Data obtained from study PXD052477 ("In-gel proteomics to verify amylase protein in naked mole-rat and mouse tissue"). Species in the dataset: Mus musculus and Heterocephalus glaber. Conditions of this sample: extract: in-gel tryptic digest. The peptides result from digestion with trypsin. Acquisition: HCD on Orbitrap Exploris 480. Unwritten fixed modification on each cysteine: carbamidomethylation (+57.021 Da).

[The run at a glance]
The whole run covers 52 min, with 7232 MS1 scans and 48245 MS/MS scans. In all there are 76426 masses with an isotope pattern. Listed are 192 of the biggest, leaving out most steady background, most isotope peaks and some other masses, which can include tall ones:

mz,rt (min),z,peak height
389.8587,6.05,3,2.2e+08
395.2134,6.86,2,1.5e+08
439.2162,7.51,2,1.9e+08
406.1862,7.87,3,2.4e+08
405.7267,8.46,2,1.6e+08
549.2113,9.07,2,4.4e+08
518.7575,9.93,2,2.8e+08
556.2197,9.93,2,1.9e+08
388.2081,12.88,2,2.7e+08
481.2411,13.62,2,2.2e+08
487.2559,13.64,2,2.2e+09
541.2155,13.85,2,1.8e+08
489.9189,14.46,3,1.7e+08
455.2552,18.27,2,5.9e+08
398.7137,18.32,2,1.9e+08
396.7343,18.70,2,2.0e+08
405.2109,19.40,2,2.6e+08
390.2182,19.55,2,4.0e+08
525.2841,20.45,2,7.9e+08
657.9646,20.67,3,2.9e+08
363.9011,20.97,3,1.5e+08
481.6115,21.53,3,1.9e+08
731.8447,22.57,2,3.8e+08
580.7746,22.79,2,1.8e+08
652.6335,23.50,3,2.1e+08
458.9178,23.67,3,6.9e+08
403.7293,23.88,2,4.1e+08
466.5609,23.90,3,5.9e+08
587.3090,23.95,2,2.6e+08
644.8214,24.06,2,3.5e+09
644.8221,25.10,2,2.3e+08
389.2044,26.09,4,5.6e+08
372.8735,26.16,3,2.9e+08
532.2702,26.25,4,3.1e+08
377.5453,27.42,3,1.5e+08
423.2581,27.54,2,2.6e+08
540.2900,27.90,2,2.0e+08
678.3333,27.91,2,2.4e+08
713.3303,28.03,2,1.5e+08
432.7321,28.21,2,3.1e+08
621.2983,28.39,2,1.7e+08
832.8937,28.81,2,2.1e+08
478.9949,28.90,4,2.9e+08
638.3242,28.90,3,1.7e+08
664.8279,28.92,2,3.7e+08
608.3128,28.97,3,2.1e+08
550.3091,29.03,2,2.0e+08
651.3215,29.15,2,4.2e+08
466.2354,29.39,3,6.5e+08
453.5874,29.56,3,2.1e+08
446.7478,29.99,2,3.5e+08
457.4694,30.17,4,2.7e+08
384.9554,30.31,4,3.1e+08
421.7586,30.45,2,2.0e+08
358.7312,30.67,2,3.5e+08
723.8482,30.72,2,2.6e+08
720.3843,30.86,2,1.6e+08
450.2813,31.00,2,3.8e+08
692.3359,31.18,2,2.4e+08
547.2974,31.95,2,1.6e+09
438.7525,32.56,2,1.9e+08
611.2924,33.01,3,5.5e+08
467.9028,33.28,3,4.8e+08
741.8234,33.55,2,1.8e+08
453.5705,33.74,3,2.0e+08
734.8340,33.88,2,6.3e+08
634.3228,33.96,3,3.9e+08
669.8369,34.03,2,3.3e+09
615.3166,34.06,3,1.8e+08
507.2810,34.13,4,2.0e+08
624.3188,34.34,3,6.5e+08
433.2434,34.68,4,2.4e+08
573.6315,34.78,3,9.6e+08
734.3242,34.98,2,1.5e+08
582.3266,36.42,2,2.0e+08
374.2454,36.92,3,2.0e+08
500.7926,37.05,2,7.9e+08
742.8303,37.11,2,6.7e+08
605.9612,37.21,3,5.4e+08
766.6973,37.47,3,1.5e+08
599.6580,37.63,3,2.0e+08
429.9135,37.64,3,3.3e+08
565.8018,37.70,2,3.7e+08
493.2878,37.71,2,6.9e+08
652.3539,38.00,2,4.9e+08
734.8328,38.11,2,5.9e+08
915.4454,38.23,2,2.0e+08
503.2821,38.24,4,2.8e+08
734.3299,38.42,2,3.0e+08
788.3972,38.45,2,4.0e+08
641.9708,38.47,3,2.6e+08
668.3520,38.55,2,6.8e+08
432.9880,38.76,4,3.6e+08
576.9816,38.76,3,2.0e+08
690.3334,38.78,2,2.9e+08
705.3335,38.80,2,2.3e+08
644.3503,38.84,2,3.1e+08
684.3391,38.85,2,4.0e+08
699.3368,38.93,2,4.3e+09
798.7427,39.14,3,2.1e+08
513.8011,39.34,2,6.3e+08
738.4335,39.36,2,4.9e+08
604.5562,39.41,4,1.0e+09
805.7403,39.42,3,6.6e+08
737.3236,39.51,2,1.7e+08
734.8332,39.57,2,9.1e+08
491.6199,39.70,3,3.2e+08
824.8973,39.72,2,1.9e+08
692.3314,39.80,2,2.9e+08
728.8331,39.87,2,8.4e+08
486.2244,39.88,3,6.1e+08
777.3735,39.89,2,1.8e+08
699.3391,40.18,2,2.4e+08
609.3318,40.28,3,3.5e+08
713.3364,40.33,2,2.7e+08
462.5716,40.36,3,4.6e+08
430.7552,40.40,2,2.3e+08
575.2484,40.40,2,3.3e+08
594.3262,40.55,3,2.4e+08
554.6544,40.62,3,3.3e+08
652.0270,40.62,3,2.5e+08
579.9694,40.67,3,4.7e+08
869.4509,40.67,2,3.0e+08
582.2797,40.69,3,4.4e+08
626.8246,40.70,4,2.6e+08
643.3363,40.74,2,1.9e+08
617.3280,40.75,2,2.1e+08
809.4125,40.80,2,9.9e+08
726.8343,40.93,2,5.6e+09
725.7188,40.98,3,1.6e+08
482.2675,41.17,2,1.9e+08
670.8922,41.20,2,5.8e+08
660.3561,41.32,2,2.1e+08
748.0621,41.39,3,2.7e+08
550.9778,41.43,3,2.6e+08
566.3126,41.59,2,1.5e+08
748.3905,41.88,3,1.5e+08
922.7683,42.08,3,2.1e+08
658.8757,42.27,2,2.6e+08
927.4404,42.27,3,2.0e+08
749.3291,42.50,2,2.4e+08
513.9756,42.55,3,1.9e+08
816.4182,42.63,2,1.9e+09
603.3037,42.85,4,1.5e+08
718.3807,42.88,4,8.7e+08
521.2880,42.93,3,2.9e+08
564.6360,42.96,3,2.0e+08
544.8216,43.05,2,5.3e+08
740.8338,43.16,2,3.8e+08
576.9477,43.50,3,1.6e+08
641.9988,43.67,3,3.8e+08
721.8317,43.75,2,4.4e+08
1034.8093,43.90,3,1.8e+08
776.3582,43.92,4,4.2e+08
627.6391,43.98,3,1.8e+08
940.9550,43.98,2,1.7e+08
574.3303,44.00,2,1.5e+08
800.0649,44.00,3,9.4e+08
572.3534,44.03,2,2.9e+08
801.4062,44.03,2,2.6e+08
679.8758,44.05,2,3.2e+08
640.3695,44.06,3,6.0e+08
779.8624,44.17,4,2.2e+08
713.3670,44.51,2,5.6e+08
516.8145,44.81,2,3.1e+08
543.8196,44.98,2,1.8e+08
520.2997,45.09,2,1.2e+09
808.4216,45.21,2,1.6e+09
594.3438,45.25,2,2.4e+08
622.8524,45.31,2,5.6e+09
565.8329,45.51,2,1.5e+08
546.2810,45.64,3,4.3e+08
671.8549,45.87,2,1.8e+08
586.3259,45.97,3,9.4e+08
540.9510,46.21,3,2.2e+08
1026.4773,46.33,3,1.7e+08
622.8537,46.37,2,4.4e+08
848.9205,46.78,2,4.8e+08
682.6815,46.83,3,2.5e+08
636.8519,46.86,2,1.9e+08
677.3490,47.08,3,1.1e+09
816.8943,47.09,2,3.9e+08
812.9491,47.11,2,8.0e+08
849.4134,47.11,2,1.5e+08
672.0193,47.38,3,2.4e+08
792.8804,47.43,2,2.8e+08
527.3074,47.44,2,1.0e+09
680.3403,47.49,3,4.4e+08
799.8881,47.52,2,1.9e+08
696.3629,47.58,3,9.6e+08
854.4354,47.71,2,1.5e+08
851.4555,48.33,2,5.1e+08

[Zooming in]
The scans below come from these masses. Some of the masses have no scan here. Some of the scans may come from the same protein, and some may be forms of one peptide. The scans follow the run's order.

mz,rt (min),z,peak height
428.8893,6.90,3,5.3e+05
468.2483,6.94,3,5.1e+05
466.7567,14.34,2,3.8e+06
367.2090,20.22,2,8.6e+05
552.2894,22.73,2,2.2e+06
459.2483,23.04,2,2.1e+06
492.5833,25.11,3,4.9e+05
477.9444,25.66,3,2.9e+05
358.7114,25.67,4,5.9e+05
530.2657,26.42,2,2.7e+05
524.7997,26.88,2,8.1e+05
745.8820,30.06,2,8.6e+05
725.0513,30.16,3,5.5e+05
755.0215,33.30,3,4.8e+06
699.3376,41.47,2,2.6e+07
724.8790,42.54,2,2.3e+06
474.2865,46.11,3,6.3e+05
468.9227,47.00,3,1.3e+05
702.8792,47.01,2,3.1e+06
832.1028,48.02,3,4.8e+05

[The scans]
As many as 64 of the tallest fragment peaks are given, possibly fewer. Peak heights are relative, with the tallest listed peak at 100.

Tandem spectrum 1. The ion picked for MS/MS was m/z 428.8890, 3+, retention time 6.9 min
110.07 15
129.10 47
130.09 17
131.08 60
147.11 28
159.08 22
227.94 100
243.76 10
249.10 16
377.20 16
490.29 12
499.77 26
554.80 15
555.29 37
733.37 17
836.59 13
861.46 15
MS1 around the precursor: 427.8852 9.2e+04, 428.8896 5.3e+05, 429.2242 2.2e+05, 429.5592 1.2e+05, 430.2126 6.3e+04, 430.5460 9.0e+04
Rank 1: SAQHKQDLTEK (confidence 99%)
Explained peaks: {"y1 +K": 147.11, "y3 +TE": 377.20, "y4 +L": 490.29, "y6 +QD": 733.37, "y7 +K": 861.46, "y8^2+ +H": 499.77, "b2 +SA": 159.08, "y1-H2O": 129.10, "y1-NH3": 130.09, "y9-H2O^2+": 554.80, "y9-NH3^2+": 555.29, "a2": 131.08, "immonium H": 110.07}

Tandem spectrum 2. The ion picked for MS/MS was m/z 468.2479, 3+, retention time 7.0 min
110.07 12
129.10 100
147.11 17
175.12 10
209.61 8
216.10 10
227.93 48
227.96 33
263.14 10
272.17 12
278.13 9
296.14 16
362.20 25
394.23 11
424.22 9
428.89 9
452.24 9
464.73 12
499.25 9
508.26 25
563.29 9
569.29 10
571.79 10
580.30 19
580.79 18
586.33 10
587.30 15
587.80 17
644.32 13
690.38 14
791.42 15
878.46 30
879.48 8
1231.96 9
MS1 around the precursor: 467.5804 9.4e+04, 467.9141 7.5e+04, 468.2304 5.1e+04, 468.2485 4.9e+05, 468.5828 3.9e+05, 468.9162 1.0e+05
Rank 1: TKASHSTSQLSQK (confidence 99%)
Explained peaks: {"y1 +K": 147.11, "y3 +SQ": 362.20, "y6 +SQL": 690.38, "y7 +T": 791.42, "y8 +S": 878.46, "y9^2+ +H": 508.26, "y11^2+ +AS": 587.30, "b5^2+": 263.14, "b9^2+": 464.73, "y1-H2O": 129.10, "y5-NH3": 586.33, "y9-H2O^2+": 499.25, "ASH-H2O internal": 278.13, "ASH internal": 296.14, "immonium H": 110.07, "y11^2+ 13C": 587.80}

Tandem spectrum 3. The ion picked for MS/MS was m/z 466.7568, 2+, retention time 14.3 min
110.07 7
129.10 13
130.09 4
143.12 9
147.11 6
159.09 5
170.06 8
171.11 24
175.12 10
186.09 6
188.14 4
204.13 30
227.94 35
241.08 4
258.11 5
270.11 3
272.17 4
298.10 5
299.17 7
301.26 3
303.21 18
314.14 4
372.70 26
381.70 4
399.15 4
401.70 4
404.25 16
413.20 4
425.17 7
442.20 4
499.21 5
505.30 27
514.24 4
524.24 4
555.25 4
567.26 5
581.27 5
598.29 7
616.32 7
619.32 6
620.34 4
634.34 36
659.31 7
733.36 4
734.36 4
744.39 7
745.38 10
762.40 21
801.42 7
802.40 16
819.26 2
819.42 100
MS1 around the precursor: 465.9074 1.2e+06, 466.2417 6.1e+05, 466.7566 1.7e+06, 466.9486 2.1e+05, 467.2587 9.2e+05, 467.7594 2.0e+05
Rank 1: LGQETTVGK (confidence 99%)
Explained peaks: {"y1 +K": 147.11, "y2 +G": 204.13, "y3 +V": 303.21, "y4 +T": 404.25, "y5 +T": 505.30, "y6 +E": 634.34, "y7 +Q": 762.40, "y7^2+": 381.70, "y8 +G": 819.42, "b2 +LG": 171.11, "b3 +Q": 299.17, "y1-H2O": 129.10, "y1-NH3": 130.09, "y7-H2O": 744.39, "y7-NH3": 745.38, "y7-H2O^2+": 372.70, "y8-H2O": 801.42, "y8-NH3": 802.40, "y8-NH3^2+": 401.70, "a2": 143.12, "GQ internal": 186.09, "QE internal": 258.11}

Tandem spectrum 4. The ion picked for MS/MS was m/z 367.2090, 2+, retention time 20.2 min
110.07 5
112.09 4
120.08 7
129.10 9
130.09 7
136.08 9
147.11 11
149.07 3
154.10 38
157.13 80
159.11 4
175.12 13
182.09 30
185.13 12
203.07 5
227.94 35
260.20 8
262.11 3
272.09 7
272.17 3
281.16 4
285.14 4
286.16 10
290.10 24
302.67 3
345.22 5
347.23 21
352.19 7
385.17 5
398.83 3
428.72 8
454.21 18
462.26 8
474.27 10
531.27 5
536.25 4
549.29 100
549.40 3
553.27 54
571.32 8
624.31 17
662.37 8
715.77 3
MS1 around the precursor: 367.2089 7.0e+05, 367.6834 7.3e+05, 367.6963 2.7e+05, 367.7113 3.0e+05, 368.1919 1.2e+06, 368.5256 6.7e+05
Rank 1: AISDSLK (confidence 99%)
Explained peaks: {"y1 +K": 147.11, "y2 +L": 260.20, "y3 +S": 347.23, "y4 +D": 462.26, "y5 +S": 549.29, "y6 +I": 662.37, "b2 +AI": 185.13, "y1-H2O": 129.10, "y1-NH3": 130.09, "a2": 157.13, "SD internal": 203.07, "SDS-H2O internal": 272.09, "SDS internal": 290.10}

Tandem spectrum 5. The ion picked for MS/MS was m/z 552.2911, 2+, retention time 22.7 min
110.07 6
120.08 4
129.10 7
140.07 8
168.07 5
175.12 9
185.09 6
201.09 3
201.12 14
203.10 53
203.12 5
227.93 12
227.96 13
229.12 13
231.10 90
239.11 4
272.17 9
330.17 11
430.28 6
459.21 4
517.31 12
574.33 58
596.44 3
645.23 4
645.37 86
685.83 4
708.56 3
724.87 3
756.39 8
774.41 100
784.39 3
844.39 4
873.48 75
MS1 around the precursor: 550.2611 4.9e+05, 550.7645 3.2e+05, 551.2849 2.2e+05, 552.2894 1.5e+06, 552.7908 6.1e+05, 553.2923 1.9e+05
Rank 1: TEVEAGSAALR (confidence 99%)
Explained peaks: {"y1 +R": 175.12, "y4 +AAL": 430.28, "y5 +S": 517.31, "y6 +G": 574.33, "y7 +A": 645.37, "y8 +E": 774.41, "y9 +V": 873.48, "b2 +TE": 231.10, "b3 +V": 330.17, "b4 +E": 459.21, "y8-H2O": 756.39, "a2": 203.10, "EA internal": 201.09, "EV-CO internal": 201.12, "EV internal": 229.12}

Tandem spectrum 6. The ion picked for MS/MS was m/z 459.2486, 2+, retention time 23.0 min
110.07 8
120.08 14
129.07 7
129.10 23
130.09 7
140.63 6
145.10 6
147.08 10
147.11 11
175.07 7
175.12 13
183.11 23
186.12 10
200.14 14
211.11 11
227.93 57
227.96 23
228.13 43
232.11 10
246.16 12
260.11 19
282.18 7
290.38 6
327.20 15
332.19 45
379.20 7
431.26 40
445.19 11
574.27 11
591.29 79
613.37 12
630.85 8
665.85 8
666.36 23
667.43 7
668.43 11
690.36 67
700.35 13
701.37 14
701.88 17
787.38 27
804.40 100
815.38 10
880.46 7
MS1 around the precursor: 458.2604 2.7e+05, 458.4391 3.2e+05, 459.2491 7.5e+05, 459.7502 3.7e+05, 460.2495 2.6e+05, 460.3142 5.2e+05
Rank 1: INVCVGQK (confidence 99%)
Explained peaks: {"y1 +K": 147.11, "y3 +GQ": 332.19, "y4 +V": 431.26, "y5 +C": 591.29, "y6 +V": 690.36, "y7 +N": 804.40, "b2 +IN": 228.13, "b3 +V": 327.20, "y1-H2O": 129.10, "y1-NH3": 130.09, "y5-NH3": 574.27, "y7-NH3": 787.38, "b2-NH3": 211.11, "a2": 200.14, "VC-CO internal": 232.11, "VC internal": 260.11, "CVGQ internal": 445.19}

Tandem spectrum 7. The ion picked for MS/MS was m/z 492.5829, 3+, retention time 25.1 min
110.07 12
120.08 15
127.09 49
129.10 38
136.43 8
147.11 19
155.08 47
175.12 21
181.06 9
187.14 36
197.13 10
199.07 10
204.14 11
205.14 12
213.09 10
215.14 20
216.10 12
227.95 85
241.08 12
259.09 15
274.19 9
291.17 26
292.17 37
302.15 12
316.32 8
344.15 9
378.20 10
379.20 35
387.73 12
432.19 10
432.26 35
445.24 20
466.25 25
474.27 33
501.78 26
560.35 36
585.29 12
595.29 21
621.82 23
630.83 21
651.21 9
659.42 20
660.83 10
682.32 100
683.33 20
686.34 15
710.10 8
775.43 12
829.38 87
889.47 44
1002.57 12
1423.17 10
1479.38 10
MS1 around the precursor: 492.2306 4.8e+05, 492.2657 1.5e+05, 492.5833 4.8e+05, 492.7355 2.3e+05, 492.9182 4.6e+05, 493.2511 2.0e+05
Rank 1: SQEEIDDVKASVR (confidence 99%)
Explained peaks: {"y1 +R": 175.12, "y2 +V": 274.19, "y4 +AS": 432.26, "y5 +K": 560.35, "y6 +V": 659.42, "y7^2+ +D": 387.73, "y8 +D": 889.47, "y8^2+": 445.24, "y9 +I": 1002.57, "y9^2+": 501.78, "y11^2+ +EE": 630.83, "b2 +SQ": 216.10, "y11-H2O^2+": 621.82, "y12-NH3^2+": 686.34, "b2-NH3": 199.07, "IDD internal": 344.15}
Apparently also in the isolation window: GPFSEQYR, charge 2, m/z 492.23; its peaks: b2 155.08, b3 302.15, y4 595.29, y5 682.32, y6 829.38

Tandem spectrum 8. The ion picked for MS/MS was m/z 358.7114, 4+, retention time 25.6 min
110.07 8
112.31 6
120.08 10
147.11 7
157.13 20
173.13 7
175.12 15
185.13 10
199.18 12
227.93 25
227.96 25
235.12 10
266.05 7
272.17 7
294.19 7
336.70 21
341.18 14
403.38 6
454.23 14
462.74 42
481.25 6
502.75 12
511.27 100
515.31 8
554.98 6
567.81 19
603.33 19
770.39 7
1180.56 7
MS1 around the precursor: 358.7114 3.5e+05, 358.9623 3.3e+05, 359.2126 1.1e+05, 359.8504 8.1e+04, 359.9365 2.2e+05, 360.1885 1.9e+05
Rank 1: IIALPHDNRQVR (confidence 99%)
Explained peaks: {"y1 +R": 175.12, "y5^2+": 336.70, "y7^2+ +HD": 462.74, "y8^2+ +P": 511.27, "y8^3+": 341.18, "y9^2+ +L": 567.81, "y10^2+ +A": 603.33, "y6-NH3": 770.39, "y7-NH3^2+": 454.23, "y8-NH3^2+": 502.75, "a2": 199.18, "IA-CO internal": 157.13, "IA internal": 185.13, "PH internal": 235.12, "immonium H": 110.07}

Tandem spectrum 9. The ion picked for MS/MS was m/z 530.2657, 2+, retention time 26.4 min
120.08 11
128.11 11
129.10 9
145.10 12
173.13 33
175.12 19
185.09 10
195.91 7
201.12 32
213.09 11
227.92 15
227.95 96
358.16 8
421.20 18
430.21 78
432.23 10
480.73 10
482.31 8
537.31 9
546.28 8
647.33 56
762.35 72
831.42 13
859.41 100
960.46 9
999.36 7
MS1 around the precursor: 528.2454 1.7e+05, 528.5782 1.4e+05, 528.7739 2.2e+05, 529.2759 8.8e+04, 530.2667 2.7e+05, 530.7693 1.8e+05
Rank 1: VTPDTNWAR (confidence 99%)
Explained peaks: {"y1 +R": 175.12, "y3 +WA": 432.23, "y4 +N": 546.28, "y5 +T": 647.33, "y6 +D": 762.35, "y7 +P": 859.41, "y7^2+": 430.21, "y8 +T": 960.46, "y8^2+": 480.73, "b2 +VT": 201.12, "y7-H2O^2+": 421.20, "a2": 173.13, "PD-CO internal": 185.09, "PD internal": 213.09}

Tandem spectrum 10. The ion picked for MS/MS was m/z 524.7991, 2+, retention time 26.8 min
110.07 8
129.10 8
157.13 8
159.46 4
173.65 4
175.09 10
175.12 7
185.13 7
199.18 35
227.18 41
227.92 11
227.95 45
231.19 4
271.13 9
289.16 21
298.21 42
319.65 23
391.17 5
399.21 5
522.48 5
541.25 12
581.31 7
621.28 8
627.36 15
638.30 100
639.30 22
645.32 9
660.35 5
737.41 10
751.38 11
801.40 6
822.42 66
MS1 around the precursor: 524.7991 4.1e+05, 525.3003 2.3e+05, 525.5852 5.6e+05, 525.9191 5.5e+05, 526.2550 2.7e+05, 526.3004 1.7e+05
Against scan 8, this peptide measures about 383.23 Da lighter. The peaks in common include that scan's y1. Shifted by that mass, divided by the ion's charge: that scan's y7^2+ to 271.13 (y4^2+ here), y8^2+ to 319.65 (y5^2+ here).
Rank 1: IIALPHDNR (confidence 99%)
Explained peaks: {"y1 +R": 175.12, "y2 +N": 289.16, "y4 +HD": 541.25, "y4^2+": 271.13, "y5 +P": 638.30, "y5^2+": 319.65, "y6 +L": 751.38, "y7 +A": 822.42, "b2 +II": 227.18, "b3 +A": 298.21, "y5-NH3": 621.28, "a2": 199.18, "IA-CO internal": 157.13, "IA internal": 185.13, "immonium H": 110.07}

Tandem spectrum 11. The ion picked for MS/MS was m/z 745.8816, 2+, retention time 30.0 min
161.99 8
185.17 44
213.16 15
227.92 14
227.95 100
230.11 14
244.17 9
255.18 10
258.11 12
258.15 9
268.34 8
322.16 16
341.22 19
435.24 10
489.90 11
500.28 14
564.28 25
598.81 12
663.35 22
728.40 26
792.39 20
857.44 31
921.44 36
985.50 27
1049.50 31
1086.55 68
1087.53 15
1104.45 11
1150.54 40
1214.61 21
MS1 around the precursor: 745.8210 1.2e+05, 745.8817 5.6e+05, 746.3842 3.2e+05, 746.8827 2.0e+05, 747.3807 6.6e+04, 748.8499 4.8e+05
Rank 1: VLQTQEEVEIM[Oxidation]R (confidence 99%)
Explained peaks: {"y2 +M[Oxidation]R": 322.16, "y3 +I": 435.24, "y4 +E": 564.28, "y5 +V": 663.35, "y6 +E": 792.39, "y7 +E": 921.44, "y8 +Q": 1049.50, "y9 +T": 1150.54, "b2 +VL": 213.16, "b3 +Q": 341.22, "y4-CH4SO": 500.28, "y6-CH4SO": 728.40, "y7-CH4SO": 857.44, "y8-CH4SO": 985.50, "y9-CH4SO": 1086.55, "y10-CH4SO": 1214.61, "a2": 185.17}

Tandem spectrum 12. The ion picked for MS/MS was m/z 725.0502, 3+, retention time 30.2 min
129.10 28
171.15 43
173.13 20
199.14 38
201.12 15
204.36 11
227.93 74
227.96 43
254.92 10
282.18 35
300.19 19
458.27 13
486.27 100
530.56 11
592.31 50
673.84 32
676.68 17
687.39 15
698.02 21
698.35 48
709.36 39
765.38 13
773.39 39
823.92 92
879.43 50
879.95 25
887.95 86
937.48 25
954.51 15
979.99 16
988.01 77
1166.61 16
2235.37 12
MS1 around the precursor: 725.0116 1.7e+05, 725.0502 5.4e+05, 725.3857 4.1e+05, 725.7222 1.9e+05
Rank 1: VVTVQTQAYPDQRPGTSGLR (confidence 99%)
Explained peaks: {"y7": 687.39, "y9^2+ +QR": 486.27, "y11^2+ +PD": 592.31, "y12^2+ +Y": 673.84, "y13^2+ +A": 709.36, "y14^2+ +Q": 773.39, "y15^2+ +T": 823.92, "y16^2+ +Q": 887.95, "y17^2+ +V": 937.48, "y18^2+ +T": 988.01, "b2 +VV": 199.14, "b3 +T": 300.19, "y9-NH3": 954.51, "y11-NH3": 1166.61, "y16-NH3^2+": 879.43, "b3-H2O": 282.18, "a2": 171.15, "VT-CO internal": 173.13, "VT internal": 201.12}

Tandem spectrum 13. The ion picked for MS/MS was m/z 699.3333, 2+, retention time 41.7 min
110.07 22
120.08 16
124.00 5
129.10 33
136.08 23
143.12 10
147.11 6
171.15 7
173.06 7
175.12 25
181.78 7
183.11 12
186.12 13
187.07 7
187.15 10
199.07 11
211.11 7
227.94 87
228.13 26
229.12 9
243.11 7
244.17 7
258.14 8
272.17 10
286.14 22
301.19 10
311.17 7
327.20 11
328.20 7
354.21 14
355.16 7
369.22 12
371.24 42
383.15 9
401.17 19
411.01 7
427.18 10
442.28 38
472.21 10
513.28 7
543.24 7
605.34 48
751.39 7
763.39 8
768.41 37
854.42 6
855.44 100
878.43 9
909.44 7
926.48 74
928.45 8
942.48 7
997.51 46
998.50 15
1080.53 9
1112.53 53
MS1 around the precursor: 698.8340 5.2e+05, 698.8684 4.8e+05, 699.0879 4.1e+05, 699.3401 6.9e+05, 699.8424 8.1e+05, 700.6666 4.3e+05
Rank 1: none found

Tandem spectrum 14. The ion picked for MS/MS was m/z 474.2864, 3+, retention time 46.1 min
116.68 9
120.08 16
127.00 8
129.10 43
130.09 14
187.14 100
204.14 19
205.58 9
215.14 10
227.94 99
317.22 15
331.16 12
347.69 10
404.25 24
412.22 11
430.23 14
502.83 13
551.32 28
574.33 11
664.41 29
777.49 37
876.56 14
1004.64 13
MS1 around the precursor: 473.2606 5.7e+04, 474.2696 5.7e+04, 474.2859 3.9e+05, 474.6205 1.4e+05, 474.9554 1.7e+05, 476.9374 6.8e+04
Rank 1: TLSDKVLLFSLGK (confidence 75%)
Explained peaks: {"y2 +GK": 204.14, "y3 +L": 317.22, "y4 +S": 404.25, "y5 +F": 551.32, "y6 +L": 664.41, "y7 +L": 777.49, "y8 +V": 876.56, "y9 +K": 1004.64, "y9^2+": 502.83, "b2 +TL": 215.14, "y1-H2O": 129.10, "y1-NH3": 130.09, "a2": 187.14, "SDK internal": 331.16, "SDKV internal": 430.23, "immonium F": 120.08}

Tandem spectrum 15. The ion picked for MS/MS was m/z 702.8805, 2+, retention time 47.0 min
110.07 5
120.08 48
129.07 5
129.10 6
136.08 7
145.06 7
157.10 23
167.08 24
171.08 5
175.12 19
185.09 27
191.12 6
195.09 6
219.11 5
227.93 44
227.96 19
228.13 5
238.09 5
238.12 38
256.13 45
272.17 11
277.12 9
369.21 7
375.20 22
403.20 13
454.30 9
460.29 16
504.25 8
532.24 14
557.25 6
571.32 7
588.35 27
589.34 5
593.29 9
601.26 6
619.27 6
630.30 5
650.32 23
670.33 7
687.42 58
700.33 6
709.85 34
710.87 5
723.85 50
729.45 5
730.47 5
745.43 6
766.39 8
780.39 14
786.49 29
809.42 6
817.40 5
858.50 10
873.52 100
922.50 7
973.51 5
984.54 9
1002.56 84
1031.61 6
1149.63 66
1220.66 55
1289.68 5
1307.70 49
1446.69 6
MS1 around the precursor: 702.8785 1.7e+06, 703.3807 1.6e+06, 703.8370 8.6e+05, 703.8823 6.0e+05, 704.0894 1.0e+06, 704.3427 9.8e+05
Rank 1: PSAFESVVQSVVR (confidence 99%)
Explained peaks: {"y1 +R": 175.12, "y4 +SVV": 460.29, "y5 +Q": 588.35, "y6 +V": 687.42, "y7 +V": 786.49, "y8 +S": 873.52, "y9 +E": 1002.56, "y10 +F": 1149.63, "y11 +A": 1220.66, "y12 +S": 1307.70, "b2 +PS": 185.09, "b3 +A": 256.13, "b4 +F": 403.20, "b5 +E": 532.24, "b6 +S": 619.27, "b8 +VV": 817.40, "y5-NH3": 571.32, "y9-H2O": 984.54, "y12-H2O": 1289.68, "b2-H2O": 167.08, "b3-H2O": 238.12, "b6-H2O": 601.26, "b7-H2O": 700.33, "a2": 157.10, "a3": 228.13, "a4": 375.20, "a5": 504.25, "AF-CO internal": 191.12, "AF internal": 219.11, "FE internal": 277.12, "immonium F": 120.08}

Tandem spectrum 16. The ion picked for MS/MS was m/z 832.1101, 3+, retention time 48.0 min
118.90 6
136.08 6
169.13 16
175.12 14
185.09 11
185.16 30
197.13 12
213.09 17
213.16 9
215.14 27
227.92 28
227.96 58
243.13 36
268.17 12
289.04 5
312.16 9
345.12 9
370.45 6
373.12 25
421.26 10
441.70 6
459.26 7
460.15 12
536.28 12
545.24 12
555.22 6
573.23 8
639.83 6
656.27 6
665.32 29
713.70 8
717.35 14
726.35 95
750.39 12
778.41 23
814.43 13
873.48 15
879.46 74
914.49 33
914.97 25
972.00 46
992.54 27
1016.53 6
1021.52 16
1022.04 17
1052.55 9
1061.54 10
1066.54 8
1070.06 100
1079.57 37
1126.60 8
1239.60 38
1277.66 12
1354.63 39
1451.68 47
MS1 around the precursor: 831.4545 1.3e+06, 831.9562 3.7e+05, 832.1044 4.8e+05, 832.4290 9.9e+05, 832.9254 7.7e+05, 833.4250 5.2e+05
Rank 1: ELIPVDSLQNSANFRPYYLVR (confidence 90%)
Explained peaks: {"y1 +R": 175.12, "y12^2+": 750.39, "y13^2+ +Q": 814.43, "y15^2+ +SL": 914.49, "y16^2+ +D": 972.00, "y17^2+ +V": 1021.52, "y18^2+ +P": 1070.06, "y18^3+": 713.70, "y19^2+ +I": 1126.60, "b2 +EL": 243.13, "y18-NH3^2+": 1061.54, "a2": 215.14, "PVD internal": 312.16, "immonium Y": 136.08}
Apparently also in the isolation window: VIPDCSLTLEDFVR, charge 2, m/z 832.43; its peaks: b2 213.16, y3 421.26, y4 536.28, y5 665.32, y6 778.41, y7 879.46, y8 992.54, y10 1239.60, y11 1354.63, y12 1451.68

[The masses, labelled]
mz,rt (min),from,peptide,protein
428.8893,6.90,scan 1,SAQHKQDLTEK,Ckap4
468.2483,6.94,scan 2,TKASHSTSQLSQK,Wdr37
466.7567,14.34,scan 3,LGQETTVGK,ACLY
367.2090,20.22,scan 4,AISDSLK,Gsdmd
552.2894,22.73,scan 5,TEVEAGSAALR,Gsdmd
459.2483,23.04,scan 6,INVCVGQK,Wdr37
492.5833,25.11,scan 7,SQEEIDDVKASVR,Ckap4
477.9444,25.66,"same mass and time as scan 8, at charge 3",IIALPHDNRQVR,Wdr37
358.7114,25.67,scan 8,IIALPHDNRQVR,Wdr37
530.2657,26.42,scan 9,VTPDTNWAR,ACLY
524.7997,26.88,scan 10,IIALPHDNR,Wdr37
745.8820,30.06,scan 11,VLQTQEEVEIM[Oxidation]R,Gsdmd
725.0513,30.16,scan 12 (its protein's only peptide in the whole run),VVTVQTQAYPDQRPGTSGLR,PGM1 (rests on one peptide)
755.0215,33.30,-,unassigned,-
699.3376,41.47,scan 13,unassigned,-
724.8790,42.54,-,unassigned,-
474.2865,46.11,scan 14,TLSDKVLLFSLGK (uncertain),-
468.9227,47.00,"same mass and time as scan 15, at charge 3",PSAFESVVQSVVR,Gsdmd
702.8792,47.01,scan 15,PSAFESVVQSVVR,Gsdmd
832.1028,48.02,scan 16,ELIPVDSLQNSANFRPYYLVR,Gsdmd

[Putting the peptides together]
- Scans 1 and 7: 2 peptides of Cytoskeleton-associated protein 4 (Ckap4, A0AAX6P792, Heterocephalus glaber). These scans cover residues 391-401 and 475-487 of its 792 residues.
- Scans 2, 6, 8 and 10: 4 peptides of WD repeat-containing protein 37 (Wdr37, Q8CBE3, Mus musculus). These scans cover residues 109-121 and 416-435 of its 496 residues.
- Scans 3 and 9: 2 peptides of ATP-citrate synthase (ACLY, A0A0P6JY01, Heterocephalus glaber). These scans cover residues 34-42 and 89-97 of its 1101 residues.
- Scans 4, 5, 11, 15 and 16: 5 peptides of Gasdermin-D isoform X1 (Gsdmd, A0AAX6SC78, Heterocephalus glaber). These scans cover residues 2-14, 21-41, 163-174, 261-267 and 288-298 of its 493 residues.